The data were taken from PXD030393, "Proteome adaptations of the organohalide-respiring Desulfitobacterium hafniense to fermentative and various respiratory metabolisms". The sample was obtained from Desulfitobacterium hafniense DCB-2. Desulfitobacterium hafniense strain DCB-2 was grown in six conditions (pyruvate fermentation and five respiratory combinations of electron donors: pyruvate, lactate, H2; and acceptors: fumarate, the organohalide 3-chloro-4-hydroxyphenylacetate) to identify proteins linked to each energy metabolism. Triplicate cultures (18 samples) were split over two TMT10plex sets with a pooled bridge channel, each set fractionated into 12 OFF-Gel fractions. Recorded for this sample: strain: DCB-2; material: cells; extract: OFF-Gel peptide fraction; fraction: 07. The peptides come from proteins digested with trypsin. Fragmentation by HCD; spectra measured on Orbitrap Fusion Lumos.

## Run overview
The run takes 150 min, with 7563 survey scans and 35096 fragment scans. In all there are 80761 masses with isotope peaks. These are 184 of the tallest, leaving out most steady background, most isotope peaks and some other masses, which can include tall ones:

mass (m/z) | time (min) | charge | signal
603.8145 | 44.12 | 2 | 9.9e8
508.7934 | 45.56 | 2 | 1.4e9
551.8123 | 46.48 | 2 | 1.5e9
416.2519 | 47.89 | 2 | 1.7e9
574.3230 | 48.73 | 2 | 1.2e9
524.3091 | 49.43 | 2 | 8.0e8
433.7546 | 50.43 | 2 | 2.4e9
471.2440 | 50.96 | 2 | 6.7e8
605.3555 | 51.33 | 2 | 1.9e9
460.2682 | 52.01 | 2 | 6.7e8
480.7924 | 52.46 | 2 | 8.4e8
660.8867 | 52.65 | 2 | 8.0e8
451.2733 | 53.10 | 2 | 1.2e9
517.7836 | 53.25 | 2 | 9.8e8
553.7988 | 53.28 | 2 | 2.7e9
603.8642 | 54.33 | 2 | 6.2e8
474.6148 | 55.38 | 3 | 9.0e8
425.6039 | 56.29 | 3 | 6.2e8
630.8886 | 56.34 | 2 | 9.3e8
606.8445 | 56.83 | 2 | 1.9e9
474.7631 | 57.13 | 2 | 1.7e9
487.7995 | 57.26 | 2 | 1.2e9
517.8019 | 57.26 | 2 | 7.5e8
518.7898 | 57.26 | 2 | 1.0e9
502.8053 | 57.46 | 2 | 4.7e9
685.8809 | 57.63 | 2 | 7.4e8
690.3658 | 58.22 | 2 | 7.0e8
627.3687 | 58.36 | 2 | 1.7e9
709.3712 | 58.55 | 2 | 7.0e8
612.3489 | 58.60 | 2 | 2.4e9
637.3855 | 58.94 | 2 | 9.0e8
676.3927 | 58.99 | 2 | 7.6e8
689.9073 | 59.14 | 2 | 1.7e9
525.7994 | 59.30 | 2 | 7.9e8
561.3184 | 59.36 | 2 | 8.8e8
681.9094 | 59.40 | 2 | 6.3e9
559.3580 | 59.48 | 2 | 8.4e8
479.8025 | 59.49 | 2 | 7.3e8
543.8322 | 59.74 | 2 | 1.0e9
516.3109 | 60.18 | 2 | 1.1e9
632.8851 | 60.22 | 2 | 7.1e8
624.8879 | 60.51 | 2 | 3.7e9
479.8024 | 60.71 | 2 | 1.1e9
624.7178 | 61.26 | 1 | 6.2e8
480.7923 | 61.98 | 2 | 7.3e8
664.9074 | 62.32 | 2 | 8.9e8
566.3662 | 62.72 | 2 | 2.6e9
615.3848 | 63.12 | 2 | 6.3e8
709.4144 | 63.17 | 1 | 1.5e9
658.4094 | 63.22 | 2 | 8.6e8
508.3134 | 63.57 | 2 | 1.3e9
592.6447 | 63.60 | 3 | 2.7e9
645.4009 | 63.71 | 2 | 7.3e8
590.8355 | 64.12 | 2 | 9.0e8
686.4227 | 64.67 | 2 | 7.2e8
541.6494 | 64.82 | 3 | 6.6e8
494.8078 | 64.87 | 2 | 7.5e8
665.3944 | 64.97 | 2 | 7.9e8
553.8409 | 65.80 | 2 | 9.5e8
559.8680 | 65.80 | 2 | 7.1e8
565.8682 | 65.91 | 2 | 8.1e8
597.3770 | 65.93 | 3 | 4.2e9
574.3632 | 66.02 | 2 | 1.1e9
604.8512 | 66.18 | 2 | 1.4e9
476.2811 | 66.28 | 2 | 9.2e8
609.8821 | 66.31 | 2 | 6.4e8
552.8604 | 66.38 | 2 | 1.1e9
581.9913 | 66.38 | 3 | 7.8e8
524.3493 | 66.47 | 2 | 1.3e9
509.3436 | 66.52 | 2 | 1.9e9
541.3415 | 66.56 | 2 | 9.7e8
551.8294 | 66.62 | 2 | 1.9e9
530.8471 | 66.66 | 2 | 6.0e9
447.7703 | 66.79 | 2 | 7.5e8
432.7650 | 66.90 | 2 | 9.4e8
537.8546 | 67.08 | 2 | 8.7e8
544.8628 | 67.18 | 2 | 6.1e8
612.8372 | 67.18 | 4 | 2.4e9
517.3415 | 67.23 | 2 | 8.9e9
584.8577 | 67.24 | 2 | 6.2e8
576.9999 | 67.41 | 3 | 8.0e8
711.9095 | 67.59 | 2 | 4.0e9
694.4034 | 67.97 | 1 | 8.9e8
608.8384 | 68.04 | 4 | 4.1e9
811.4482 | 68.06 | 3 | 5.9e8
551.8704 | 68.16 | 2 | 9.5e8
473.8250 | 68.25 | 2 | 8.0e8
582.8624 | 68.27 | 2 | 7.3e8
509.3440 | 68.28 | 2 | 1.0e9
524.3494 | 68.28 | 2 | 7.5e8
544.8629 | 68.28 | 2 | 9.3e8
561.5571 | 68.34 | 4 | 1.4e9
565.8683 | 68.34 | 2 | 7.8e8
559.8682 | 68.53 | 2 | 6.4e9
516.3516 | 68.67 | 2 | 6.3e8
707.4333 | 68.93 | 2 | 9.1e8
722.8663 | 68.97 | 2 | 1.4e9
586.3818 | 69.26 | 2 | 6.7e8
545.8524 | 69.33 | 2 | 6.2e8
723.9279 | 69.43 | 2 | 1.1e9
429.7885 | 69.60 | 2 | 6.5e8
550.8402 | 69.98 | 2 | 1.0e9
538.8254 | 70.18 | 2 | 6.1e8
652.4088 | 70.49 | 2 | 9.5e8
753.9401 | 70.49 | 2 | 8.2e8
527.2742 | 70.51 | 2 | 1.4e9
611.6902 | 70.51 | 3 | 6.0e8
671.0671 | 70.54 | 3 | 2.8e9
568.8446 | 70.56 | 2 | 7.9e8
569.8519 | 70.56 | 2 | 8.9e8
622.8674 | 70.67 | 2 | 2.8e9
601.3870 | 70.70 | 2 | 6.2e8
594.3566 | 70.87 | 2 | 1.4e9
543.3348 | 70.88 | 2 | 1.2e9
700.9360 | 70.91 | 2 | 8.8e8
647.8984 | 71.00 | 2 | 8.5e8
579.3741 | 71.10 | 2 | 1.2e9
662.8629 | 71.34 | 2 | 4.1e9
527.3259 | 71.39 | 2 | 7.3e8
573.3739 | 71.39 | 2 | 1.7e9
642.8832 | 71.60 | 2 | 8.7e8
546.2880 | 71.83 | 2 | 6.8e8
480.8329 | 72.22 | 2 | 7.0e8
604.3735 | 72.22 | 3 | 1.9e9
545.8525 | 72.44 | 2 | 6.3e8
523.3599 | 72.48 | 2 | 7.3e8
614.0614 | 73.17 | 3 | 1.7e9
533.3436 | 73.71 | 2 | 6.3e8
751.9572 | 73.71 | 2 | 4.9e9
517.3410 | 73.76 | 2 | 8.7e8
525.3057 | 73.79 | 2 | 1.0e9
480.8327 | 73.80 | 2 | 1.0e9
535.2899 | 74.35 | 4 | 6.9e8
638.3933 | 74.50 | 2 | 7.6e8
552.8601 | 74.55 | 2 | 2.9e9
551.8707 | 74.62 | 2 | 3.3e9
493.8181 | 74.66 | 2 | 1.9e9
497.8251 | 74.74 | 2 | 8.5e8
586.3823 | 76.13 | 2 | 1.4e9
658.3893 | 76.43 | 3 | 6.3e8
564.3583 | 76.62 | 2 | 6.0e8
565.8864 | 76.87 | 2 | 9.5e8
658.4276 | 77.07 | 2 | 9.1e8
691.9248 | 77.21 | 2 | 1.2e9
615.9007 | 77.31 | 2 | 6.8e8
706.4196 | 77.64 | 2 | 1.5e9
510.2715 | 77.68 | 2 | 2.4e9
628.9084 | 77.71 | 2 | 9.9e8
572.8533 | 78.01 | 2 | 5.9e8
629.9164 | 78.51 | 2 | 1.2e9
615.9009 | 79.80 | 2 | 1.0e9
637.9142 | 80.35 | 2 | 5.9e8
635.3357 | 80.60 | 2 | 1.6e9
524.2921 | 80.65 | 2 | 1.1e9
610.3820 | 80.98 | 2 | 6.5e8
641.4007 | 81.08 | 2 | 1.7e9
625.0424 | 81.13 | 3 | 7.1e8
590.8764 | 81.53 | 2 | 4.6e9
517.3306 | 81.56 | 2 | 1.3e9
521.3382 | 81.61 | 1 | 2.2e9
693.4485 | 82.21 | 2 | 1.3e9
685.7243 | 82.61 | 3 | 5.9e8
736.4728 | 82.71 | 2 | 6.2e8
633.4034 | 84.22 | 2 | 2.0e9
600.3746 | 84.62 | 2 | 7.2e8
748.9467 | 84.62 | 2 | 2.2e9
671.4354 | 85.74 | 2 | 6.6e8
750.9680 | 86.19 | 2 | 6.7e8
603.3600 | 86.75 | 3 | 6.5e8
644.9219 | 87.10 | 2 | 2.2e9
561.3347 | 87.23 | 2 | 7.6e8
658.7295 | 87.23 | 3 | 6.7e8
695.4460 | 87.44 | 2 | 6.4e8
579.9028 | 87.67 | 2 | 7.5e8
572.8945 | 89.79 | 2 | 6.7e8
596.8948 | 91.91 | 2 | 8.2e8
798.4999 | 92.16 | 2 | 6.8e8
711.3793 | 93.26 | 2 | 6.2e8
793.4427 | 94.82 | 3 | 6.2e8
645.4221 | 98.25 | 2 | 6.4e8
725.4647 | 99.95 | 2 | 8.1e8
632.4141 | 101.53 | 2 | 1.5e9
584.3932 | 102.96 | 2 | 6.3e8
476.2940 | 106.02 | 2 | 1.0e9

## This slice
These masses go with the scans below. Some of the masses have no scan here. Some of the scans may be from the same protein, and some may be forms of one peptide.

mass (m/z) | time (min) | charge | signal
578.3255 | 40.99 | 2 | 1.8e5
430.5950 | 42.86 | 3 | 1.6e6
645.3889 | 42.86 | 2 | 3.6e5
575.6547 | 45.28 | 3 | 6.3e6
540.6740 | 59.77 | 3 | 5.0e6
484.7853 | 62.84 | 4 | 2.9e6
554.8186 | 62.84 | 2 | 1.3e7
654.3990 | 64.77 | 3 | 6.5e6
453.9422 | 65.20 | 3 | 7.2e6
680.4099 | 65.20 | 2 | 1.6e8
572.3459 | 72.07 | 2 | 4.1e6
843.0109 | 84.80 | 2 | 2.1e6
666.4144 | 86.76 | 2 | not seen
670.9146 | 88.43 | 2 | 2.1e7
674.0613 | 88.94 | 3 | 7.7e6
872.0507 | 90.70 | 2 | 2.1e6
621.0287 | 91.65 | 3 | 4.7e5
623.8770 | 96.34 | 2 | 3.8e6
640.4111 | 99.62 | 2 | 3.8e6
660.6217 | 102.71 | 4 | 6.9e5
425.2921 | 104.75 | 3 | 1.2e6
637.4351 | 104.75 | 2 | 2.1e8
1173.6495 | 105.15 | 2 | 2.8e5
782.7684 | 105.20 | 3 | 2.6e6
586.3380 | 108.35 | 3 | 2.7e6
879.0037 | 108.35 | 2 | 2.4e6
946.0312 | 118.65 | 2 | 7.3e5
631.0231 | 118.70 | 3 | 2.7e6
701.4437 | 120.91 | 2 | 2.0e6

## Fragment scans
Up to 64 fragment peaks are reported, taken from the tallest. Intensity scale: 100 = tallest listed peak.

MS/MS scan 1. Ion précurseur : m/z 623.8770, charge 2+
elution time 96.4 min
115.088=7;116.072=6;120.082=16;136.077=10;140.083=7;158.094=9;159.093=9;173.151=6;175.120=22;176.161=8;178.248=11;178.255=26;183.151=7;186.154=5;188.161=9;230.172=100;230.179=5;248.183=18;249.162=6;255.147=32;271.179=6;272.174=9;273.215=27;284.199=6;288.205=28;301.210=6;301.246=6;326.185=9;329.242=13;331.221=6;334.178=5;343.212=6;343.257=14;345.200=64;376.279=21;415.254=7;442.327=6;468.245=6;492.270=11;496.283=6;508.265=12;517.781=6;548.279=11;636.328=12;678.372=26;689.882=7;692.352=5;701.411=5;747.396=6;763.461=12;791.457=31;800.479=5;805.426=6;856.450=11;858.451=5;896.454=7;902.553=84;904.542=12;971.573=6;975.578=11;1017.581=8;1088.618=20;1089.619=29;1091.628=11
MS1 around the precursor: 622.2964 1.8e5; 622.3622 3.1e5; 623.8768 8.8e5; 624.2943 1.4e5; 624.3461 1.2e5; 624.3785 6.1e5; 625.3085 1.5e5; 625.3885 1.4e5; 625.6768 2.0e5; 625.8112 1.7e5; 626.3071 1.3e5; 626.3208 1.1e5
Peak identities: 175.120: y(1) +R, 272.174: y(2) +P, 343.212: y(3) +A, 902.553: y(8), 345.200: b(1) +(tmt)-N(deam), 508.265: b(2) +Y, 678.372: b(4) +IG, 791.457: b(5) +L, 904.542: b(6) +L, 975.578: b(7) +A, 158.094: y(1)-NH3, 255.147: y(2)-NH3, 326.185: y(3)-NH3, 763.461: a(5), 284.199: internal IGL, 334.178: internal YIG, 136.077: imm Y, 230.172: intact tag
Sequence: (tmt)-N(deam)YIGLLAPR
Match confidence: very high
Close rivals: none in contention

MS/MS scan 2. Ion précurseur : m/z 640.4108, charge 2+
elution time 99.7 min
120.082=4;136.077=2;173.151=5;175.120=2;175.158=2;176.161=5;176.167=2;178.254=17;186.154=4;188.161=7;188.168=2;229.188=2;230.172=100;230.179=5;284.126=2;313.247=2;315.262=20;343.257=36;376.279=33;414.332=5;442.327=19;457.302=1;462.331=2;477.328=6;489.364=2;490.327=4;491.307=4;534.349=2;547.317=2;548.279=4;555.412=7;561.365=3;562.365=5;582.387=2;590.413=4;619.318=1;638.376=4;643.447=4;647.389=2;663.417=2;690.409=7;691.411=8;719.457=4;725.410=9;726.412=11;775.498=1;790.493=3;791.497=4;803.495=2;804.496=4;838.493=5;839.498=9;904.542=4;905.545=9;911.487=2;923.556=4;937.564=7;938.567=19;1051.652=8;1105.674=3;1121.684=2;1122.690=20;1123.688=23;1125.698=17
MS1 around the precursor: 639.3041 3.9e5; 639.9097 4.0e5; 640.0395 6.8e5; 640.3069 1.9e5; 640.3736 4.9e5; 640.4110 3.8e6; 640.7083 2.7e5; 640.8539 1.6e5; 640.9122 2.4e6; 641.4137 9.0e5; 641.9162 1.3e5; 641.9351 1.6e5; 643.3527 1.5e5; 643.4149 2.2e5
Peak identities: 376.279: y(1) +K(tmt), 477.328: y(2) +T, 590.413: y(3) +L, 719.457: y(4) +E, 790.493: y(5) +A, 937.564: y(6) +F, 343.257: b(1) +(tmt)-L, 490.327: b(2) +F, 561.365: b(3) +A, 690.409: b(4) +E, 803.495: b(5) +L, 904.542: b(6) +T, 315.262: a(1), 462.331: a(2), 775.498: a(5), 120.082: imm F, 230.172: intact tag
Sequence: (tmt)-LFAELTK(tmt)
Match confidence: very high
Close rivals: none in contention

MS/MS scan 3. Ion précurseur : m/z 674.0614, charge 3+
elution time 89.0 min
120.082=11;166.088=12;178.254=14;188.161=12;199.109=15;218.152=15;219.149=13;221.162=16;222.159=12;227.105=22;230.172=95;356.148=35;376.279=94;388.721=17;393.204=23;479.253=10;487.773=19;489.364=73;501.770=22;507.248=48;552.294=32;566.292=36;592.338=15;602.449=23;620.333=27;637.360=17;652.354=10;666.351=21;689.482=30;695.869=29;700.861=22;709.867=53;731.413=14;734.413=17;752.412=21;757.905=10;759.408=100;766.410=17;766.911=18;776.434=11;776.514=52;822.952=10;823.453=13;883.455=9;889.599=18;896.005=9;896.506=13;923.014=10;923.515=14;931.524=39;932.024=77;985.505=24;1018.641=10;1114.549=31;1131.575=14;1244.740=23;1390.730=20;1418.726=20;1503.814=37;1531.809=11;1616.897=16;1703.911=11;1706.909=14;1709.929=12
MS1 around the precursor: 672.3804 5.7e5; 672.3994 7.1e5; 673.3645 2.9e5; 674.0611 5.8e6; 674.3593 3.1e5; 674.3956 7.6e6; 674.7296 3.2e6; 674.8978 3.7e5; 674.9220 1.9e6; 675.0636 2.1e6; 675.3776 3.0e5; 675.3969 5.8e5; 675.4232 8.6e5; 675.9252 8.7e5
Peak identities: 376.279: y(1) +K(tmt), 489.364: y(2) +I, 602.449: y(3) +I, 689.482: y(4) +S, 776.514: y(5) +S, 889.599: y(6) +I, 1018.641: y(7) +E, 1244.740: y(9) +PE, 393.204: b(1) +(tmt)-M(diox), 507.248: b(2) +N, 620.333: b(3) +L, 776.434: b(4) +R, 388.721: b(4)^2, 501.770: b(6)^2 +PE, 1131.575: b(7) +E, 566.292: b(7)^2, 666.351: b(9)^2 +IS, 1418.726: b(10) +S, 709.867: b(10)^2, 1531.809: b(11) +I, 766.410: b(11)^2, 822.952: b(12)^2 +I, 759.408: b(4)-NH3, 985.505: b(6)-NH3, 1114.549: b(7)-NH3, 700.861: b(10)-H2O^2, 479.253: a(2), 592.338: a(3), 1390.730: a(10), 1503.814: a(11), 199.109: internal PE-CO, 227.105: internal PE, 356.148: internal PEE, 230.172: intact tag, 766.911: b(11)^2 iso1, 823.453: b(12)^2 iso1
Sequence: (tmt)-M(diox)NLRPEEISSIIK(tmt)
Match confidence: high
Close rivals: none in contention

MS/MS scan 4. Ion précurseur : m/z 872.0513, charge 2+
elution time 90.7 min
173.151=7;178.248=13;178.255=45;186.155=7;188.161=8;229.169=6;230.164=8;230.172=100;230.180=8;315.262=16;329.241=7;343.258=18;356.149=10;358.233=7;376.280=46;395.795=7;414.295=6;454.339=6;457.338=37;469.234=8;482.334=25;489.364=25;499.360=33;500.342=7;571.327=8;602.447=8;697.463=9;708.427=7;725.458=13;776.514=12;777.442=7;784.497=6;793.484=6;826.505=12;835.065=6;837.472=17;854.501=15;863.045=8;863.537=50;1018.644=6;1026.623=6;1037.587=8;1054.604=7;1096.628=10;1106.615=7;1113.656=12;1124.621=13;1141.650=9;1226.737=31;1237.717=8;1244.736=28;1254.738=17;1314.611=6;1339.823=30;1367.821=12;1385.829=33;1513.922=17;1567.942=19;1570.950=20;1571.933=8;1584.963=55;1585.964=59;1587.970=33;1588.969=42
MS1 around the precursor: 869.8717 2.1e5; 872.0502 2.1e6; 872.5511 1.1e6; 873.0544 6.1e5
Against scan 3, the neutral mass is about 277.07 Da lighter. Recurring here: scan 3's y(1), y(2), y(3), y(5), y(7) and y(9). Shifted by that mass, divided by the ion's charge: scan 3's b(3) to 343.258 (b(1) here), b(4) to 499.360 (b(2) here), b(7) to 854.501 (b(5) here), b(10) to 1141.650 (b(8) here), b(10)^2 to 571.327 (b(8)^2 here).
Peak identities: 376.280: y(1) +K(tmt), 489.364: y(2) +I, 602.447: y(3) +I, 776.514: y(5) +SS, 1018.644: y(7) +EI, 1244.736: y(9) +PE, 343.258: b(1) +(tmt)-L, 499.360: b(2) +R, 725.458: b(4) +PE, 854.501: b(5) +E, 1141.650: b(8) +ISS, 571.327: b(8)^2, 1254.738: b(9) +I, 1367.821: b(10) +I, 1226.737: y(9)-H2O, 482.334: b(2)-NH3, 708.427: b(4)-NH3, 837.472: b(5)-NH3, 1037.587: b(7)-NH3, 1124.621: b(8)-NH3, 1237.717: b(9)-NH3, 315.262: a(1), 697.463: a(4), 826.505: a(5), 1113.656: a(8), 1339.823: a(10), 863.045: precursor-H2O^2, 863.537: precursor-NH3^2, 356.149: internal PEE, 469.234: internal PEEI, 230.172: intact tag
Sequence: (tmt)-LRPEEISSIIK(tmt)
Match confidence: very high
Close rivals: none in contention

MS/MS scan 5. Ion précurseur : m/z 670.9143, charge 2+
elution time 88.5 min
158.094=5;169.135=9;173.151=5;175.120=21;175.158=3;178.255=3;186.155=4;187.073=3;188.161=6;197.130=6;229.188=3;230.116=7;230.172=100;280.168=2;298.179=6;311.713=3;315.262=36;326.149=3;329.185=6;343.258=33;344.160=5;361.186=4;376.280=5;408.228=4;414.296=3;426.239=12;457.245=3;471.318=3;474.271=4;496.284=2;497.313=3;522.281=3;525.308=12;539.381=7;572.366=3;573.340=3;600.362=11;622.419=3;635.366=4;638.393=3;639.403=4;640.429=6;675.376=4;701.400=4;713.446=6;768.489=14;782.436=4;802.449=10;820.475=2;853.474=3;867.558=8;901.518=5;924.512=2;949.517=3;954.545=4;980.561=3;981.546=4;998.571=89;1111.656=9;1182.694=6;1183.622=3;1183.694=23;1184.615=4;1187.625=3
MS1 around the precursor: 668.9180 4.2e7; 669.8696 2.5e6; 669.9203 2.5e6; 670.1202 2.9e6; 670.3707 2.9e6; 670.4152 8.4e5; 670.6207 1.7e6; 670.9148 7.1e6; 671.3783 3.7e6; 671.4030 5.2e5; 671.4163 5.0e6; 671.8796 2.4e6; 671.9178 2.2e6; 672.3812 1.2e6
Peak identities: 175.120: y(1) +R, 361.186: y(3) +GE, 474.271: y(4) +I, 573.340: y(5) +V, 701.400: y(6) +Q, 802.449: y(7) +T, 901.518: y(8) +V, 998.571: y(9) +P, 343.258: b(1) +(tmt)-L, 539.381: b(3) +PV, 640.429: b(4) +T, 768.489: b(5) +Q, 867.558: b(6) +V, 158.094: y(1)-NH3, 344.160: y(3)-NH3, 457.245: y(4)-NH3, 980.561: y(9)-H2O, 981.546: y(9)-NH3, 622.419: b(4)-H2O, 315.262: a(1), 169.135: internal PV-CO, 187.073: internal GE, 197.130: internal PV, 230.116: internal TQ, 280.168: internal PVT-H2O, 298.179: internal PVT, 329.185: internal VTQ, 426.239: internal PVTQ, 525.308: internal PVTQV, 638.393: internal PVTQVI, 230.172: intact tag
Sequence: (tmt)-LPVTQVIGER
Match confidence: very high
Close rivals: none in contention

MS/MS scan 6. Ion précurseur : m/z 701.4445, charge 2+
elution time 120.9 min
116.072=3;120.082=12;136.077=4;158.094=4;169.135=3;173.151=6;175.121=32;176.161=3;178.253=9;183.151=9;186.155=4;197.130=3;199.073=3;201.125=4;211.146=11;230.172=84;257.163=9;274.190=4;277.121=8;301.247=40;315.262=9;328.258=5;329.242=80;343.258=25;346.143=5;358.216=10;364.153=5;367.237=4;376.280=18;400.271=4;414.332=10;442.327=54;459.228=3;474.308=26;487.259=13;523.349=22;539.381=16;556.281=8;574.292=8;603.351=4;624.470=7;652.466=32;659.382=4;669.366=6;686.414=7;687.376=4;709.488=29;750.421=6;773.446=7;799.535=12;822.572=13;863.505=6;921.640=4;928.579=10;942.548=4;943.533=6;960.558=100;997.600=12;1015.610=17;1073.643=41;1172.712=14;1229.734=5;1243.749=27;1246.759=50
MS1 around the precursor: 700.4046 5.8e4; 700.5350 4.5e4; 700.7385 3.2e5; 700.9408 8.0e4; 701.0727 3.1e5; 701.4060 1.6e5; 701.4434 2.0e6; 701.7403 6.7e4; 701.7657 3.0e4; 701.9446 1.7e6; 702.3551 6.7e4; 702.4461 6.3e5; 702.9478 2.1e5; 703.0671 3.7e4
Peak identities: 175.121: y(1) +R, 274.190: y(2) +V, 474.308: y(4) +SI, 603.351: y(5) +E, 750.421: y(6) +F, 863.505: y(7) +L, 960.558: y(8) +P, 1073.643: y(9) +I, 329.242: b(1) +(tmt)-V, 442.327: b(2) +I, 539.381: b(3) +P, 652.466: b(4) +L, 799.535: b(5) +F, 928.579: b(6) +E, 1015.610: b(7) +S, 158.094: y(1)-NH3, 257.163: y(2)-NH3, 942.548: y(8)-H2O, 943.533: y(8)-NH3, 997.600: b(7)-H2O, 301.247: a(1), 414.332: a(2), 624.470: a(4), 183.151: internal IP-CO, 201.125: internal SI, 211.146: internal IP, 277.121: internal FE, 346.143: internal FES-H2O, 358.216: internal PLF, 364.153: internal FES, 487.259: internal PLFE, 574.292: internal PLFES, 687.376: internal PLFESI, 120.082: imm F, 230.172: intact tag
Sequence: (tmt)-VIPLFESIVR
Match confidence: very high
Close rivals: none in contention

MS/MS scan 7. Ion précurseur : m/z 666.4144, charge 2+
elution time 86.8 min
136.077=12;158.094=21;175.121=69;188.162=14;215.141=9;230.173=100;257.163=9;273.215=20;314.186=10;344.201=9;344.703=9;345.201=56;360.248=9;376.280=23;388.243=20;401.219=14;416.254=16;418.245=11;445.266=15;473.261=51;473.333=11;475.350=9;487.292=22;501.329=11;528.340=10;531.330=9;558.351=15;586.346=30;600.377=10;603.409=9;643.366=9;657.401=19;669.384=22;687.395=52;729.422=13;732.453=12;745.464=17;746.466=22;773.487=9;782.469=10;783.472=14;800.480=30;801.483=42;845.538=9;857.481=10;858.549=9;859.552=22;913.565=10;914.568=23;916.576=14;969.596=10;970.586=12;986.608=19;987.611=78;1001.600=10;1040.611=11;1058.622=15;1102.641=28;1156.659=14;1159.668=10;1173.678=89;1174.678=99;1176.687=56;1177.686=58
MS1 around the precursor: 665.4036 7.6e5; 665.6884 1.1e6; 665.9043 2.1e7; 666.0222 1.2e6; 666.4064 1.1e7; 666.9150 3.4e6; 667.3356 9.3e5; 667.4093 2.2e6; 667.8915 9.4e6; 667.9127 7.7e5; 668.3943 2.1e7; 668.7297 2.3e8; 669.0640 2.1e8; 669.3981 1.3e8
Peak identities: 376.280: y(1) +K(tmt), 475.350: y(2) +V, 603.409: y(3) +Q, 732.453: y(4) +E, 845.538: y(5) +I, 916.576: y(6) +A, 416.254: b(1) +(tmt)-W, 487.292: b(2) +A, 600.377: b(3) +I, 729.422: b(4) +E, 857.481: b(5) +Q, 230.173: intact tag
Sequence: (tmt)-WAIEQVK(tmt)
Match confidence: high
Close rivals: none in contention
Likely co-fragmented peptide: (tmt)-DQITILSGVR [z=2] - 175.121: y(1), 418.245: y(4), 473.261: b(2), 531.330: y(5), 586.346: b(3), 687.395: b(4), 745.464: y(7), 800.480: b(5), 858.549: y(8), 913.565: b(6), 986.608: y(9)

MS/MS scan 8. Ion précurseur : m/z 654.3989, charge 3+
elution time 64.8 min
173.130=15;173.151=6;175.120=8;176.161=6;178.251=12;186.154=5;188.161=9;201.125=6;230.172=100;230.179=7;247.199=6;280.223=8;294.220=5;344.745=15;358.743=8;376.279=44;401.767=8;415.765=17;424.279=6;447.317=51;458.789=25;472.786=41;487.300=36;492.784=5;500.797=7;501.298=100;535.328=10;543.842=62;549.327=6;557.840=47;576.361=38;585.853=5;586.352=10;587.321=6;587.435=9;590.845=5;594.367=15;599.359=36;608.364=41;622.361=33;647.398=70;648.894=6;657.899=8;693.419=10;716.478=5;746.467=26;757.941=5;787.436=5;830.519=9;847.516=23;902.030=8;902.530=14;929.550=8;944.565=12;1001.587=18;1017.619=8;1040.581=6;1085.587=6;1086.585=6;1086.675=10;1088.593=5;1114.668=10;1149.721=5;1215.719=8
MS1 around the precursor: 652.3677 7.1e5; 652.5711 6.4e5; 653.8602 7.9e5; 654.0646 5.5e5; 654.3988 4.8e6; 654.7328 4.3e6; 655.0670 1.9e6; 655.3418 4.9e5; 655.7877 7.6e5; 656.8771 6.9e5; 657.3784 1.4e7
Peak identities: 376.279: y(1) +K(tmt), 447.317: y(2) +A, 576.361: y(3) +E, 647.398: y(4) +A, 746.467: y(5) +V, 847.516: y(6) +T, 1017.619: y(8) +GL, 587.435: b(1) +(tmt)-K(tmt), 294.220: b(1)^2, 716.478: b(2) +E, 358.743: b(2)^2, 830.519: b(3) +N, 415.765: b(3)^2, 944.565: b(4) +N, 472.786: b(4)^2, 1001.587: b(5) +G, 501.298: b(5)^2, 1114.668: b(6) +L, 557.840: b(6)^2, 1215.719: b(7) +T, 608.364: b(7)^2, 657.899: b(8)^2 +V, 693.419: b(9)^2 +A, 757.941: b(10)^2 +E, 492.784: b(5)-NH3^2, 549.327: b(6)-NH3^2, 599.359: b(7)-H2O^2, 648.894: b(8)-H2O^2, 1086.675: a(6), 173.130: internal TV-CO, 201.125: internal TV, 230.172: intact tag
Sequence: (tmt)-K(tmt)ENNGLTVAEAK(tmt)
Match confidence: very high
Close rivals: none in contention

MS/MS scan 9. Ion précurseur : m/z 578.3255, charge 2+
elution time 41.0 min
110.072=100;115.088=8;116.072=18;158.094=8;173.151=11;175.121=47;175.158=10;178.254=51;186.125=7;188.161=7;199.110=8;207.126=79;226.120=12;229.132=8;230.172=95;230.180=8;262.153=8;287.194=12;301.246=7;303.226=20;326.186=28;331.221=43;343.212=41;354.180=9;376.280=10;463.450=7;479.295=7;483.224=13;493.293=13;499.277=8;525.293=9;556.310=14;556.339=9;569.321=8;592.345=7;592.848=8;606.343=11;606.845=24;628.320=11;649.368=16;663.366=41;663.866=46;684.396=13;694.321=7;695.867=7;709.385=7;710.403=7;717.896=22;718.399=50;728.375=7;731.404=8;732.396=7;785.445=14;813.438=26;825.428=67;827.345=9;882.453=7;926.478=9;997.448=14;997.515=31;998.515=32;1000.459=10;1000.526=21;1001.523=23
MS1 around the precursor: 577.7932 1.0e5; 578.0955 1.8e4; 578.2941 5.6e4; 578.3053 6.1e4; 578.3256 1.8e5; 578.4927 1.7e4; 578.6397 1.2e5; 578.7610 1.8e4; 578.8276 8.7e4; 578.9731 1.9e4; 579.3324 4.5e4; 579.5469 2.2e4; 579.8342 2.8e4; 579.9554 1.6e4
Peak identities: 175.121: y(1) +R, 343.212: y(3) +PA, 728.375: y(6) +QQQ(deam), 825.428: y(7) +P, 331.221: b(1) +(tmt)-T, 556.339: b(3) +PQ, 684.396: b(4) +Q, 813.438: b(5) +Q(deam), 158.094: y(1)-NH3, 229.132: y(2)-NH3, 326.186: y(3)-NH3, 303.226: a(1), 785.445: a(5), 569.321: precursor-H2O^2, 354.180: internal PQQ, 483.224: internal PQQQ(deam), 230.172: intact tag
Sequence: (tmt)-TPQQQ(deam)PAR
Match confidence: very high
Close rivals: none in contention

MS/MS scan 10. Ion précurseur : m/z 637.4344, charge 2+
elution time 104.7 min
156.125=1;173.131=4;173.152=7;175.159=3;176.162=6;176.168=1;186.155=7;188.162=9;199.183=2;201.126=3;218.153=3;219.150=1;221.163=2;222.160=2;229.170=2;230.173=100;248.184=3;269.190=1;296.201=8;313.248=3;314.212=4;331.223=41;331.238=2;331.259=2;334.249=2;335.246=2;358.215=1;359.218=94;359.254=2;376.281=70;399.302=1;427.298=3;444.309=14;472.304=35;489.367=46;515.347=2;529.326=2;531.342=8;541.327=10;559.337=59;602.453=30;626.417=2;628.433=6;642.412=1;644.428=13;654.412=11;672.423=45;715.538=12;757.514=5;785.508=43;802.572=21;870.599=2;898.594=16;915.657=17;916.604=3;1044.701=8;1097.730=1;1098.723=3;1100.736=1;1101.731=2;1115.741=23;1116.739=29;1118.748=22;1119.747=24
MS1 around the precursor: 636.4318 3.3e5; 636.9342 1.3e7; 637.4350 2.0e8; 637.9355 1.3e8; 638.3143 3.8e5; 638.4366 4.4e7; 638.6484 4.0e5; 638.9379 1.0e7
Peak identities: 376.281: y(1) +K(tmt), 489.367: y(2) +L, 602.453: y(3) +L, 715.538: y(4) +L, 802.572: y(5) +S, 915.657: y(6) +L, 359.218: b(1) +(tmt)-E, 472.304: b(2) +L, 559.337: b(3) +S, 672.423: b(4) +L, 785.508: b(5) +L, 898.594: b(6) +L, 359.254: y(1)-NH3, 541.327: b(3)-H2O, 654.412: b(4)-H2O, 331.223: a(1), 444.309: a(2), 531.342: a(3), 644.428: a(4), 757.514: a(5), 870.599: a(6), 628.433: precursor-H2O^2, 173.131: internal LS-CO, 201.126: internal LS, 296.201: internal LSL-H2O, 314.212: internal LSL, 427.298: internal LSLL, 230.173: intact tag
Sequence: (tmt)-ELSLLLK(tmt)
Match confidence: high
Close rivals: (tmt)-EISLLLK(tmt) (very low)
The I/L forms fit the peaks equally well.

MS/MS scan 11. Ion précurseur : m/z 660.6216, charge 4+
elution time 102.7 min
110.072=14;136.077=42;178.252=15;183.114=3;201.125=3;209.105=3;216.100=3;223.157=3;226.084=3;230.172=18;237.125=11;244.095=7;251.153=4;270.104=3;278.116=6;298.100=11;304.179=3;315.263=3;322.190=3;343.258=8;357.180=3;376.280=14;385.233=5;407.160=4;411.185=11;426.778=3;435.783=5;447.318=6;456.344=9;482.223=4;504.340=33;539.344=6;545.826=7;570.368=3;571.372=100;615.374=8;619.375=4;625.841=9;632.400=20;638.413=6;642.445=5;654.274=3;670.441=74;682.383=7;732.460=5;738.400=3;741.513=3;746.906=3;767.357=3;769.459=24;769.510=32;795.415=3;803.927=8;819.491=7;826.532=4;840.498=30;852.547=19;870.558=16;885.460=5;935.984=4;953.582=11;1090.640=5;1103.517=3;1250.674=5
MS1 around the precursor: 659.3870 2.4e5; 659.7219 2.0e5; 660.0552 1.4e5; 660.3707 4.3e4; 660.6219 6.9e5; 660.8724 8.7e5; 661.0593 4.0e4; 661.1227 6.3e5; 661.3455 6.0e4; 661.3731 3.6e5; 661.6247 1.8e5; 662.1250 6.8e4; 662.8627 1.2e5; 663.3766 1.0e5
Peak identities: 376.280: y(1) +K(tmt), 447.318: y(2) +A, 504.340: y(3) +G, 632.400: y(4) +Q, 769.459: y(5) +H, 385.233: y(5)^2, 840.498: y(6) +A, 953.582: y(7) +L, 1090.640: y(8) +H, 545.826: y(8)^2, 1250.674: y(9) +C(cam), 625.841: y(9)^2, 682.383: y(10)^2 +I, 746.906: y(11)^2 +E, 803.927: y(12)^2 +N, 885.460: y(13)^2 +Y, 935.984: y(14)^2 +T, 343.258: b(1) +(tmt)-I, 456.344: b(2) +L, 571.372: b(3) +D, 670.441: b(4) +V, 769.510: b(5) +V, 870.558: b(6) +T, 615.374: y(4)-NH3, 795.415: y(12)-NH3^2, 852.547: b(6)-H2O, 315.263: a(1), 642.445: a(4), 741.513: a(5), 183.114: internal VT-H2O, 201.125: internal VT, 209.105: internal AH, 216.100: internal NE-CO, 223.157: internal HL-CO, 226.084: internal NE-H2O, 244.095: internal NE, 251.153: internal HL, 270.104: internal C(cam)H-CO, 278.116: internal YN, 298.100: internal C(cam)H, 322.190: internal HLA, 357.180: internal NEI, 407.160: internal YNE, 411.185: internal IC(cam)H, 482.223: internal C(cam)HLA, 110.072: imm H, 136.077: imm Y, 230.172: intact tag
Sequence: (tmt)-ILDVVTYNEIC(cam)HLAHQGAK(tmt)
Match confidence: very high
Close rivals: none in contention

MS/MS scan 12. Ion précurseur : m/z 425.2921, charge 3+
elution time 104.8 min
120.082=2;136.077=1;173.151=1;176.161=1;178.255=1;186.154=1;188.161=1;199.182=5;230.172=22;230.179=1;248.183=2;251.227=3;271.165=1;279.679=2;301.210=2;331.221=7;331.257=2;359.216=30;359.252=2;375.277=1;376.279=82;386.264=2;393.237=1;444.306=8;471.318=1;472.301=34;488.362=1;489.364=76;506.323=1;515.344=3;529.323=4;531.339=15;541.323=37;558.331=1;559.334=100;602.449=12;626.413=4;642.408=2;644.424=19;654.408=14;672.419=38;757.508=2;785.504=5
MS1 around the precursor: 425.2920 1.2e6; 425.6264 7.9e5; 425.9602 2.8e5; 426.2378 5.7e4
Same neutral mass as scan 10, at another charge and at about the same time. Recurring here: scan 10's b(1), b(2), b(3), b(4), b(5), y(1), y(2) and y(3).
Peak identities: 376.279: y(1) +K(tmt), 489.364: y(2) +L, 602.449: y(3) +L, 359.216: b(1) +(tmt)-E, 472.301: b(2) +L, 559.334: b(3) +S, 672.419: b(4) +L, 785.504: b(5) +L, 359.252: y(1)-NH3, 541.323: b(3)-H2O, 654.408: b(4)-H2O, 331.221: a(1), 444.306: a(2), 531.339: a(3), 644.424: a(4), 757.508: a(5), 230.172: intact tag
Sequence: (tmt)-ELSLLLK(tmt)
Match confidence: high
Close rivals: (tmt)-EISLLLK(tmt) (very low)
The I/L forms fit the peaks equally well.

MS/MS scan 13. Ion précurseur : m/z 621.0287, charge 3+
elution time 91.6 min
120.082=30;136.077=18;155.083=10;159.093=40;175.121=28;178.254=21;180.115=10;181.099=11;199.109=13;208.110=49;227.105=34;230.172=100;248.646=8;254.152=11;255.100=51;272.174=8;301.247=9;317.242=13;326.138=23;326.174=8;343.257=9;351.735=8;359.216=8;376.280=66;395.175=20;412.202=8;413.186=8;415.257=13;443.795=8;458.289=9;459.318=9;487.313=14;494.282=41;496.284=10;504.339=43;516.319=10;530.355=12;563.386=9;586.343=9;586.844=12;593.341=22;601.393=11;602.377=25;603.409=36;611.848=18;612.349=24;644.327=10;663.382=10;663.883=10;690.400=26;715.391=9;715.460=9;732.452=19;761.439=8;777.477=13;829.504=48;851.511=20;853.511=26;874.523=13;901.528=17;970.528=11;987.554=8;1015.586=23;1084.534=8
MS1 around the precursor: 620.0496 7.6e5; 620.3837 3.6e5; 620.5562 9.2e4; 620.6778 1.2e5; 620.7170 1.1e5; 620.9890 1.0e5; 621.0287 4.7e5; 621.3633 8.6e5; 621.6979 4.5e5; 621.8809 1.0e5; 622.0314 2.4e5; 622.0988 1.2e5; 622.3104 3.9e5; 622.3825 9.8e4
Peak identities: 175.121: y(1) +R, 593.341: y(5), 690.400: y(6) +P, 761.439: y(7) +A, 874.523: y(8) +I, 987.554: b(6), 494.282: b(6)^2, 586.343: b(8)^2 +IA, 663.382: b(10)^2 +PG, 516.319: b(2)-NH3, 970.528: b(6)-NH3, 120.082: imm F, 136.077: imm Y, 230.172: intact tag, 586.844: b(8)^2 iso1, 663.883: b(10)^2 iso1
Sequence: (tmt)-FRPIEN(deam)IAPGVVYR
Match confidence: moderate
Close rivals: none in contention

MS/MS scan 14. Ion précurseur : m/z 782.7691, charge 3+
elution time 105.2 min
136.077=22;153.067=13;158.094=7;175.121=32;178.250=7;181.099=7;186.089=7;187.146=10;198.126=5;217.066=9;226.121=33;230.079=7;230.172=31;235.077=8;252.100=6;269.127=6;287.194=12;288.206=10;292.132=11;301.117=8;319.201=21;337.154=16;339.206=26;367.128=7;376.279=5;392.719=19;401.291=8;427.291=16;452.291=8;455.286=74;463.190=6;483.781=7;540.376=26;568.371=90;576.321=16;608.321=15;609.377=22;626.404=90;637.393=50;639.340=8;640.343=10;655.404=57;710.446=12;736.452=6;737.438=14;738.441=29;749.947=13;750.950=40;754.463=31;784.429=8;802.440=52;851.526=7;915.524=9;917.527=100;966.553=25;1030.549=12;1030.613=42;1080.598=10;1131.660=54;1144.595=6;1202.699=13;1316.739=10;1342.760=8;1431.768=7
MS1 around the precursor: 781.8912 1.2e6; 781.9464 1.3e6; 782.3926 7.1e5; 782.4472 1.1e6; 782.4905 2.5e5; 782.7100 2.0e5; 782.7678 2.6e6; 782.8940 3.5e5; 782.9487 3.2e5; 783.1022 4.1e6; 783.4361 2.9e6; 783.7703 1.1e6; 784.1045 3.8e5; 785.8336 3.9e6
Peak identities: 175.121: y(1) +R, 288.206: y(2) +L, 401.291: y(3) +L, 626.404: y(5) +PQ, 754.463: y(6) +Q, 917.527: y(7) +Y, 1030.613: y(8) +L, 1131.660: y(9) +T, 1202.699: y(10) +A, 1316.739: y(11) +N, 1431.768: y(12) +D, 287.194: b(1) +(tmt)-G, 455.286: b(3) +PA, 568.371: b(4) +L, 655.404: b(5) +S, 802.440: b(6) +M(ox), 915.524: b(7) +L, 1030.549: b(8) +D, 1144.595: b(9) +N, 158.094: y(1)-NH3, 609.377: y(5)-NH3, 737.438: y(6)-NH3, 637.393: b(5)-H2O, 738.441: b(6)-CH4SO, 784.429: b(6)-H2O, 851.526: b(7)-CH4SO, 966.553: b(8)-CH4SO, 1080.598: b(9)-CH4SO, 427.291: a(3), 540.376: a(4), 186.089: internal NA, 198.126: internal QP-CO, 217.066: internal SM(ox)-H2O, 226.121: internal QP, 230.079: internal DN, 235.077: internal SM(ox), 292.132: internal YQ, 301.117: internal DNA, 339.206: internal PQL, 452.291: internal PQLL, 463.190: internal SM(ox)LD, 136.077: imm Y, 230.172: intact tag
Sequence: (tmt)-GPALSM(ox)LDNATLYQPQLLR
Match confidence: very high
Close rivals: none in contention

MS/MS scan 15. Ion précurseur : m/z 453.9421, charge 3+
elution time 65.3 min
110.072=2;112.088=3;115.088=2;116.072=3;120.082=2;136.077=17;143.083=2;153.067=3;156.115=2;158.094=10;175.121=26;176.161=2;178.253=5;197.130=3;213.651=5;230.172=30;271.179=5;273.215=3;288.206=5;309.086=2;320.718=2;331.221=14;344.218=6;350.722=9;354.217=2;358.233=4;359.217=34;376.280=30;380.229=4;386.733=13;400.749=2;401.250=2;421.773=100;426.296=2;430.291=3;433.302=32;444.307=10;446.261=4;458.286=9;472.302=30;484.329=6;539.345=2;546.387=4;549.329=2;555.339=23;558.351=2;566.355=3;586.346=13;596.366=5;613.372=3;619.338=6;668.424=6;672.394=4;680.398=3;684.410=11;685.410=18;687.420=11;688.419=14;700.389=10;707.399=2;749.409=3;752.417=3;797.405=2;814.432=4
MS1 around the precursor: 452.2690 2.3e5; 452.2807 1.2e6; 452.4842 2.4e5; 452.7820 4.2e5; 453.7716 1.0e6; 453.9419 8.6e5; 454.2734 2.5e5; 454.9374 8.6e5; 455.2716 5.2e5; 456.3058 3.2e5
Peak identities: 376.280: y(1) +K(tmt), 433.302: y(2) +G, 546.387: y(3) +L, 359.217: b(1) +(tmt)-E, 472.302: b(2) +I, 586.346: b(3) +N, 700.389: b(4) +N, 814.432: b(5) +N, 797.405: b(5)-NH3, 331.221: a(1), 444.307: a(2), 558.351: a(3), 672.394: a(4), 230.172: intact tag
Sequence: (tmt)-EINNNLGK(tmt)
Match confidence: very high
Close rivals: none in contention

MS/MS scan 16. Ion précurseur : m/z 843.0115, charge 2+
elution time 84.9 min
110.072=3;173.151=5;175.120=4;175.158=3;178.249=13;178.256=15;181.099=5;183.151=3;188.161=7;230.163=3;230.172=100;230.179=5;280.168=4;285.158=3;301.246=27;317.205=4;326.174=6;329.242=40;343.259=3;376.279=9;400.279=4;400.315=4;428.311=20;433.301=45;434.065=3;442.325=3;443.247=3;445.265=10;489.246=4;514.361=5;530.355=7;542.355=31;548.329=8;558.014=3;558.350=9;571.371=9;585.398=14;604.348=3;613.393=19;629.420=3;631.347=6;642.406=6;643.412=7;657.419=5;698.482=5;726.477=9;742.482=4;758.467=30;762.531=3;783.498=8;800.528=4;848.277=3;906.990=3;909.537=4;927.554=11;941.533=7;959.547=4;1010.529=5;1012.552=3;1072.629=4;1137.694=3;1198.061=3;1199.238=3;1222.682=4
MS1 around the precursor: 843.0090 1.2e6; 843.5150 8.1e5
Peak identities: none
Sequence: no reliable match

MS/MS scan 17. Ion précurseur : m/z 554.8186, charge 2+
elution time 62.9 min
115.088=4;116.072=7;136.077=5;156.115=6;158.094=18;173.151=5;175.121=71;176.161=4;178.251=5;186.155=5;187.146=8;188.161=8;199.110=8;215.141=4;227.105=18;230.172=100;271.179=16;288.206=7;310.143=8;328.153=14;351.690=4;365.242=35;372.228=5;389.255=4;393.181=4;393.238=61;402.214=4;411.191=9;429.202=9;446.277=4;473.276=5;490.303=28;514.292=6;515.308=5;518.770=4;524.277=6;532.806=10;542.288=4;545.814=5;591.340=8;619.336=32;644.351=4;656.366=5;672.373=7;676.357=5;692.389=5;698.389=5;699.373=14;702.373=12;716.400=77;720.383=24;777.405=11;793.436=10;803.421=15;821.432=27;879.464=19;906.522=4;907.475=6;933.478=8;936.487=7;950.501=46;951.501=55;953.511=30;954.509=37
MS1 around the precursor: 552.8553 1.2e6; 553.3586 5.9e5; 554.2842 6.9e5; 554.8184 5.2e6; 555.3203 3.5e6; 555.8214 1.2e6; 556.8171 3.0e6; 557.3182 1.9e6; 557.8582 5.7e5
Peak identities: 175.121: y(1) +R, 288.206: y(2) +L, 389.255: y(3) +T, 490.303: y(4) +T, 716.400: y(6) +PE, 393.238: b(1) +(tmt)-Y, 619.336: b(3) +PE, 720.383: b(4) +T, 821.432: b(5) +T, 158.094: y(1)-NH3, 271.179: y(2)-NH3, 372.228: y(3)-NH3, 473.276: y(4)-NH3, 698.389: y(6)-H2O, 699.373: y(6)-NH3, 702.373: b(4)-H2O, 803.421: b(5)-H2O, 365.242: a(1), 591.340: a(3), 692.389: a(4), 793.436: a(5), 545.814: precursor-H2O^2, 187.146: internal TL-CO, 199.110: internal PE-CO, 215.141: internal TL, 227.105: internal PE, 310.143: internal PET-H2O, 328.153: internal PET, 429.202: internal PETT, 542.288: internal PETTL, 136.077: imm Y, 230.172: intact tag
Sequence: (tmt)-YPETTLR
Match confidence: very high
Close rivals: none in contention

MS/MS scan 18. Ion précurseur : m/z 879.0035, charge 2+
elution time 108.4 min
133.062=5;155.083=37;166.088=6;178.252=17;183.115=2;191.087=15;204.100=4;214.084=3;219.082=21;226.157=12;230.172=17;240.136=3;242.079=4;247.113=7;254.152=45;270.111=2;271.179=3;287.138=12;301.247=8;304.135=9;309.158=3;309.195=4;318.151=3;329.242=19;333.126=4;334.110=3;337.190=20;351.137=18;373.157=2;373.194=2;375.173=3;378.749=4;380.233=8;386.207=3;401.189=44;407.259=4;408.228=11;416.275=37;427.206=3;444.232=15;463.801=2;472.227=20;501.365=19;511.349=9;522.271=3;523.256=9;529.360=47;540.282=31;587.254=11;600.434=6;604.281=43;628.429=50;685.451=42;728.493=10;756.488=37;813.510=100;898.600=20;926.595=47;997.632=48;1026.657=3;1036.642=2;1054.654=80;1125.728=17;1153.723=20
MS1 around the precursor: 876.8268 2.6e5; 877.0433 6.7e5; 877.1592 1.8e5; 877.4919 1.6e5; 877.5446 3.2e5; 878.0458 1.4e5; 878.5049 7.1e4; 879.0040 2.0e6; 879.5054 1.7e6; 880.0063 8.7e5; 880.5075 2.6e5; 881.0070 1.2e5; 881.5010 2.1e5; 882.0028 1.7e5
Peak identities: 133.062: y(1) +N, 204.100: y(2) +A, 351.137: y(3) +M(ox), 604.281: y(6) +PGV, 329.242: b(1) +(tmt)-V, 416.275: b(2) +S, 529.360: b(3) +I, 628.429: b(4) +V, 685.451: b(5) +G, 756.488: b(6) +A, 813.510: b(7) +G, 926.595: b(8) +I, 997.632: b(9) +A, 1054.654: b(10) +G, 1153.723: b(11) +V, 287.138: y(3)-CH4SO, 333.126: y(3)-H2O, 334.110: y(3)-NH3, 386.207: y(4)-CH4SO, 540.282: y(6)-CH4SO, 587.254: y(6)-NH3, 511.349: b(3)-H2O, 1036.642: b(10)-H2O, 301.247: a(1), 501.365: a(3), 600.434: a(4), 728.493: a(6), 898.600: a(8), 1026.657: a(10), 1125.728: a(11), 155.083: internal PG, 191.087: internal M(ox)A-CO, 219.082: internal M(ox)A, 247.113: internal VM(ox), 254.152: internal GVP, 304.135: internal GVM(ox), 318.151: internal VM(ox)A, 375.173: internal GVM(ox)A, 401.189: internal PGVM(ox), 472.227: internal PGVM(ox)A, 230.172: intact tag
Sequence: (tmt)-VSIVGAGIAGVPGVM(ox)AN
Match confidence: very high
Close rivals: none in contention

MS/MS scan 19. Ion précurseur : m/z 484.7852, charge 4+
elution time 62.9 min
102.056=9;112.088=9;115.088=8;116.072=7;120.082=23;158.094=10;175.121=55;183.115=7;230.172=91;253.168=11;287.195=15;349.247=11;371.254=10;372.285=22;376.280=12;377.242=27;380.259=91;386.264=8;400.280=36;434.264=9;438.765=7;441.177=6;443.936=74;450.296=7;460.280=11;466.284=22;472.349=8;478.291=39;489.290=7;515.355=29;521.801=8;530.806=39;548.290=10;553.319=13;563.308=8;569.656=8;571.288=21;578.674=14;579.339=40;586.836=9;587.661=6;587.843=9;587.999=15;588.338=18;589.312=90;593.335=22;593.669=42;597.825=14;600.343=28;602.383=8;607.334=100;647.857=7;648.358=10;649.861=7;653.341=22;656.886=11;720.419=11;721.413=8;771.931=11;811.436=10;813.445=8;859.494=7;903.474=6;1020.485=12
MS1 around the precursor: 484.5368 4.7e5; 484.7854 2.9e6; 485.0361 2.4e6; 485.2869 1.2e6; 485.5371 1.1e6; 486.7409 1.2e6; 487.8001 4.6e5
Peak identities: 175.121: y(1) +R, 380.259: y(4)^2 +QVK(tmt), 466.284: y(6)^2 +GD, 530.806: y(7)^2 +E, 443.936: y(9)^3 +IR, 377.242: b(1) +(tmt)-F, 478.291: b(2) +T, 607.334: b(3) +E, 720.419: b(4) +I, 438.765: b(5)^2 +R, 589.312: b(8)^2 +EGD, 653.341: b(9)^2 +Q, 158.094: y(1)-NH3, 515.355: y(2)-NH3, 521.801: y(7)-H2O^2, 600.343: y(8)-NH3^2, 656.886: y(9)-NH3^2, 721.413: y(10)-NH3^2, 771.931: y(11)-NH3^2, 460.280: b(2)-H2O, 859.494: b(5)-NH3, 349.247: a(1), 450.296: a(2), 579.339: a(3), 102.056: imm E, 112.088: imm R-NH3, 120.082: imm F, 230.172: intact tag
Sequence: (tmt)-FTEIREGDQVK(tmt)R
Match confidence: very high
Close rivals: none in contention

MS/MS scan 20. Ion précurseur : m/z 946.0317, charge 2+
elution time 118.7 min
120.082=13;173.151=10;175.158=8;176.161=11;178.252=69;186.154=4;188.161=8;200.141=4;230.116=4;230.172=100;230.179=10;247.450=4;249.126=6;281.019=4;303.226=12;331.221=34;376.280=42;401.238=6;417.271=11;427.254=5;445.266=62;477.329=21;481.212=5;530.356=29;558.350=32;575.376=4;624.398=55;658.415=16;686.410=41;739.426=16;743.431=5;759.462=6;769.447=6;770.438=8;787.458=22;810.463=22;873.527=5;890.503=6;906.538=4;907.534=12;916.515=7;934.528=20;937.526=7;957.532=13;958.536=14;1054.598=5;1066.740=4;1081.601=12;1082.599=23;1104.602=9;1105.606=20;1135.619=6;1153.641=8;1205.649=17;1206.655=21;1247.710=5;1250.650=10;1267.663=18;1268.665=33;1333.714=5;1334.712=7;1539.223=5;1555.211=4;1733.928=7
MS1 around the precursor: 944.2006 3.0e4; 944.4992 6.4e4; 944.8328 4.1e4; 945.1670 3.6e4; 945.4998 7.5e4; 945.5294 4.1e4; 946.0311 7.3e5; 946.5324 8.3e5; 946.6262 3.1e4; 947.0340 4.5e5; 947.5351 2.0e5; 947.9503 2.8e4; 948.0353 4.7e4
Peak identities: 376.280: y(1) +K(tmt), 477.329: y(2) +T, 624.398: y(3) +F, 739.426: y(4) +D, 810.463: y(5) +A, 957.532: y(6) +F, 1104.602: y(7) +F, 1205.649: y(8) +T, 1333.714: y(9) +Q, 331.221: b(1) +(tmt)-T, 445.266: b(2) +N, 558.350: b(3) +L, 686.410: b(4) +Q, 787.458: b(5) +T, 934.528: b(6) +F, 1081.601: b(7) +F, 1267.663: b(9) +AD, 427.254: b(2)-H2O, 769.447: b(5)-H2O, 770.438: b(5)-NH3, 916.515: b(6)-H2O, 1135.619: b(8)-NH3, 303.226: a(1), 417.271: a(2), 530.356: a(3), 658.415: a(4), 759.462: a(5), 906.538: a(6), 937.526: precursor-NH3^2, 230.116: internal QT, 249.126: internal TF, 481.212: internal FFAD, 120.082: imm F, 230.172: intact tag, 958.536: y(6) iso1, 1206.655: y(8) iso1, 1334.712: y(9) iso1
Sequence: (tmt)-TNLQTFFADFTK(tmt)
Match confidence: very high
Close rivals: none in contention

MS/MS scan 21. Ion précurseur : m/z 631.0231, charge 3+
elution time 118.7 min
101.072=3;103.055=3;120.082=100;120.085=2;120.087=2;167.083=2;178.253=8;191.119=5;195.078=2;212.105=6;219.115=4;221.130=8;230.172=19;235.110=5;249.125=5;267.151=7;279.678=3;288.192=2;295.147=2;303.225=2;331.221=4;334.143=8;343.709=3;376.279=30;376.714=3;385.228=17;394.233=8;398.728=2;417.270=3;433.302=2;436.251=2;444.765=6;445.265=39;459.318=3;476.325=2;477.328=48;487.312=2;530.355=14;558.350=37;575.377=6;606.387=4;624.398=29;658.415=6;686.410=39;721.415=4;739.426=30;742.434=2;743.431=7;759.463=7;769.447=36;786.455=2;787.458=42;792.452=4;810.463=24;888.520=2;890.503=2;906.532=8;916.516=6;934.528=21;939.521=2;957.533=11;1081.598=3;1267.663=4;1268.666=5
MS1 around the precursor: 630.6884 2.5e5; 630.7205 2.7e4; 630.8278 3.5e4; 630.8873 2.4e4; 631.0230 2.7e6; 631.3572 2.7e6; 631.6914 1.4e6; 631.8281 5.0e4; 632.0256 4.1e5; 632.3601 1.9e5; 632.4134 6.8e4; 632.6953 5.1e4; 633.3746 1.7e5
The same neutral mass as scan 20, in a different charge state and at about the same time. Shared peaks include scan 20's b(7), b(9), y(1), y(2), y(3), y(4), y(5) and y(6).
Peak identities: 376.279: y(1) +K(tmt), 477.328: y(2) +T, 624.398: y(3) +F, 739.426: y(4) +D, 810.463: y(5) +A, 957.533: y(6) +F, 331.221: b(1) +(tmt)-T, 445.265: b(2) +N, 558.350: b(3) +L, 686.410: b(4) +Q, 787.458: b(5) +T, 934.528: b(6) +F, 1081.598: b(7) +F, 1267.663: b(9) +AD, 459.318: y(2)-H2O, 606.387: y(3)-H2O, 721.415: y(4)-H2O, 792.452: y(5)-H2O, 939.521: y(6)-H2O, 769.447: b(5)-H2O, 916.516: b(6)-H2O, 303.225: a(1), 417.270: a(2), 530.355: a(3), 658.415: a(4), 759.463: a(5), 906.532: a(6), 191.119: internal FA-CO, 219.115: internal FA, 221.130: internal TF-CO, 249.125: internal TF, 267.151: internal FF-CO, 295.147: internal FF, 334.143: internal FAD, 101.072: imm Q, 120.082: imm F, 230.172: intact tag, 1268.666: b(9) iso1
Sequence: (tmt)-TNLQTFFADFTK(tmt)
Match confidence: very high
Close rivals: none in contention

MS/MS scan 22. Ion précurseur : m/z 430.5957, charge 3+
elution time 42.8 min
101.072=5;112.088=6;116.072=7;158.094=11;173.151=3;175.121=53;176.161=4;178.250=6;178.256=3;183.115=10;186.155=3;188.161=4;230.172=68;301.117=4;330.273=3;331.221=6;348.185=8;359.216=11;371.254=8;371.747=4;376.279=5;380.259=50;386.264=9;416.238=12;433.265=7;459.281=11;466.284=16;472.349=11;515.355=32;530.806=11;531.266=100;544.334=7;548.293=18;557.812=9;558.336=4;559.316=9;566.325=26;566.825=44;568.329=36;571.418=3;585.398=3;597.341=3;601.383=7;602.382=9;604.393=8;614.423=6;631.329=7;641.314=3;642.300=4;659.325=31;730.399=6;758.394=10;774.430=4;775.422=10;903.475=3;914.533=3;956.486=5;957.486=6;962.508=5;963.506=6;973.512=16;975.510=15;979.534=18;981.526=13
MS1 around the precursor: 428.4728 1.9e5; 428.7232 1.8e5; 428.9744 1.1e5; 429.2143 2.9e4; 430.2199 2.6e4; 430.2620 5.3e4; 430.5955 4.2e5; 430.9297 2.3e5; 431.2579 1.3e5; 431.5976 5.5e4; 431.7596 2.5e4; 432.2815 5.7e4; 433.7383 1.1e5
Compared with scan 19, the neutral mass is about 646.35 Da lighter. Shared peaks include that scan's y(1), y(4)^2 and y(6)^2.
Peak identities: 175.121: y(1) +R, 380.259: y(4)^2 +QVK(tmt), 466.284: y(6)^2 +GD, 359.216: b(1) +(tmt)-E, 416.238: b(2) +G, 531.266: b(3) +D, 659.325: b(4) +Q, 758.394: b(5) +V, 558.336: b(6)^2 +K(tmt), 158.094: y(1)-NH3, 515.355: y(2)-NH3, 614.423: y(3)-NH3, 371.747: y(4)-NH3^2, 914.533: y(6)-NH3, 641.314: b(4)-H2O, 642.300: b(4)-NH3, 331.221: a(1), 631.329: a(4), 730.399: a(5), 301.117: internal GDQ, 585.398: internal QVK(tmt), 101.072: imm Q, 112.088: imm R-NH3, 230.172: intact tag
Sequence: (tmt)-EGDQVK(tmt)R
Match confidence: very high
Close rivals: none in contention

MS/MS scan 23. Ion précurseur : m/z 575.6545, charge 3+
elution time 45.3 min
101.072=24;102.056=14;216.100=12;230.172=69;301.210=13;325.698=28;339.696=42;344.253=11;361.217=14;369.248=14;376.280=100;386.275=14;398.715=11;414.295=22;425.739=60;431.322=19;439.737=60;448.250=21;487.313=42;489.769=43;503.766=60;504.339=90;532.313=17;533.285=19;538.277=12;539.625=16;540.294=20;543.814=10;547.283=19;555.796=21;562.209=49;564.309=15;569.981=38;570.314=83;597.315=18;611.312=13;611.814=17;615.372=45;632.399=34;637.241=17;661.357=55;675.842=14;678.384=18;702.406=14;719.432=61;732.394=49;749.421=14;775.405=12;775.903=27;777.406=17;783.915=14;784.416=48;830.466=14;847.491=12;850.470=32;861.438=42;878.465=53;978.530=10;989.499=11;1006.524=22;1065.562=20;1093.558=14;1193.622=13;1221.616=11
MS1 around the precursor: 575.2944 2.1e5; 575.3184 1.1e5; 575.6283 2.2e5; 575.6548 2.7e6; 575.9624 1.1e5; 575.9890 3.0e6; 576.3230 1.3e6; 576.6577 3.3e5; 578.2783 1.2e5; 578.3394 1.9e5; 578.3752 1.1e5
Peak identities: 376.280: y(1) +K(tmt), 504.339: y(2) +Q, 632.399: y(3) +Q, 719.432: y(4) +S, 847.491: y(5) +Q, 386.275: b(1) +(tmt)-R, 678.384: b(3) +YE, 339.696: b(3)^2, 749.421: b(4) +A, 878.465: b(5) +E, 439.737: b(5)^2, 1006.524: b(6) +Q, 503.766: b(6)^2, 1093.558: b(7) +S, 547.283: b(7)^2, 1221.616: b(8) +Q, 611.312: b(8)^2, 487.313: y(2)-NH3, 615.372: y(3)-NH3, 702.406: y(4)-NH3, 830.466: y(5)-NH3, 532.313: b(2)-NH3, 661.357: b(3)-NH3, 732.394: b(4)-NH3, 861.438: b(5)-NH3, 989.499: b(6)-NH3, 538.277: b(7)-H2O^2, 850.470: a(5), 978.530: a(6), 1065.562: a(7), 1193.622: a(8), 569.981: precursor-NH3^3, 216.100: internal QS, 101.072: imm Q, 102.056: imm E, 230.172: intact tag, 611.814: b(8)^2 iso1
Sequence: (tmt)-RYEAEQSQQK(tmt)
Match confidence: very high
Close rivals: none in contention

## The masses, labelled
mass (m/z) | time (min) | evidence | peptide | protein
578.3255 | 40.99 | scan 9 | (tmt)-TPQQQ(deam)PAR | Primosome, DnaD subunit (B8FX91)
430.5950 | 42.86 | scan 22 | (tmt)-EGDQVK(tmt)R | atpA
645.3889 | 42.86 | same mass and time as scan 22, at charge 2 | (tmt)-EGDQVK(tmt)R | atpA
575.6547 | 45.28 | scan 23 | (tmt)-RYEAEQSQQK(tmt) | Primosome, DnaD subunit (B8FX91)
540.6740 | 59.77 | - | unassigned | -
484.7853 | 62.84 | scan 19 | (tmt)-FTEIREGDQVK(tmt)R | atpA
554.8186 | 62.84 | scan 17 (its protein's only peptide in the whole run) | (tmt)-YPETTLR | Putative tRNA (cytidine(34)-2'-O)-methyltransferase (B8FTJ9) (rests on one peptide)
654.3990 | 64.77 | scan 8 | (tmt)-K(tmt)ENNGLTVAEAK(tmt) | Uncharacterized protein (B8FZM7)
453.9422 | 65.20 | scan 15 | (tmt)-EINNNLGK(tmt) | Asp23/Gls24 family envelope stress response protein (B8FS66)
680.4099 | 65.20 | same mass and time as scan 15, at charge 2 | (tmt)-EINNNLGK(tmt) | Asp23/Gls24 family envelope stress response protein (B8FS66)
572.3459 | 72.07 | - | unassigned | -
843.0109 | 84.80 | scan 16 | unassigned | -
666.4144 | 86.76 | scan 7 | (tmt)-WAIEQVK(tmt) | Primosome, DnaD subunit (B8FX91)
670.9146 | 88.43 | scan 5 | (tmt)-LPVTQVIGER | Binding-protein-dependent transport systems inner membrane component (B8G211)
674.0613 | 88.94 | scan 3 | (tmt)-M(diox)NLRPEEISSIIK(tmt) | atpA
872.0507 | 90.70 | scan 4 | (tmt)-LRPEEISSIIK(tmt) | atpA
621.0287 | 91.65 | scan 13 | (tmt)-FRPIEN(deam)IAPGVVYR (uncertain) | atpA, if the peptide is right
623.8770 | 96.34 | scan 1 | (tmt)-N(deam)YIGLLAPR | Haloacid dehalogenase domain protein hydrolase (B8G044)
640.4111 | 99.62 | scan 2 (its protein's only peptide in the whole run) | (tmt)-LFAELTK(tmt) | Peptidase M56 BlaR1 (B8FRP3) (rests on one peptide)
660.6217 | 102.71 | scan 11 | (tmt)-ILDVVTYNEIC(cam)HLAHQGAK(tmt) | Aspartokinase (B8FQY9)
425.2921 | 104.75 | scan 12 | (tmt)-ELSLLLK(tmt) | atpA
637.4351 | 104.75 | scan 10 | (tmt)-ELSLLLK(tmt) | atpA
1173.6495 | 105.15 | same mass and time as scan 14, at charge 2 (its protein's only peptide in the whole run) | (tmt)-GPALSM(ox)LDNATLYQPQLLR | Peptidase M42 family protein (B8FX72) (rests on one peptide)
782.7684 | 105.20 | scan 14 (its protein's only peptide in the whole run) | (tmt)-GPALSM(ox)LDNATLYQPQLLR | Peptidase M42 family protein (B8FX72) (rests on one peptide)
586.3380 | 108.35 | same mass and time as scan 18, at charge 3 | (tmt)-VSIVGAGIAGVPGVM(ox)AN | Aspartokinase (B8FQY9)
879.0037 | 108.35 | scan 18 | (tmt)-VSIVGAGIAGVPGVM(ox)AN | Aspartokinase (B8FQY9)
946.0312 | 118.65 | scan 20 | (tmt)-TNLQTFFADFTK(tmt) | Haloacid dehalogenase domain protein hydrolase (B8G044)
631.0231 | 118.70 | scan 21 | (tmt)-TNLQTFFADFTK(tmt) | Haloacid dehalogenase domain protein hydrolase (B8G044)
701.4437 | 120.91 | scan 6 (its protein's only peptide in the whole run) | (tmt)-VIPLFESIVR | Alpha-ribazole phosphatase (B8G099) (rests on one peptide)

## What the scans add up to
- Scans 1, 20 and 21: 2 peptides of Haloacid dehalogenase domain protein hydrolase (Dhaf_3082, B8G044). These scans cover residues 24-32 and 62-73 of its 231 residues.
- Scans 3, 4, 10, 12, 19 and 22: 5 peptides of ATP synthase subunit alpha (atpA, B8FZ36). These scans cover residues 1-13, 79-90 and 272-278 of its 502 residues. Scan 13 may belong here too.
- Scans 7, 9 and 23: 3 peptides of Primosome, DnaD subunit (Dhaf_2786, B8FX91). These scans cover residues 115-131 and 238-245 of its 258 residues.
- Scans 11 and 18: 2 peptides of Aspartokinase (Dhaf_3659, B8FQY9). These scans cover residues 196-214 and 346-362 of its 409 residues.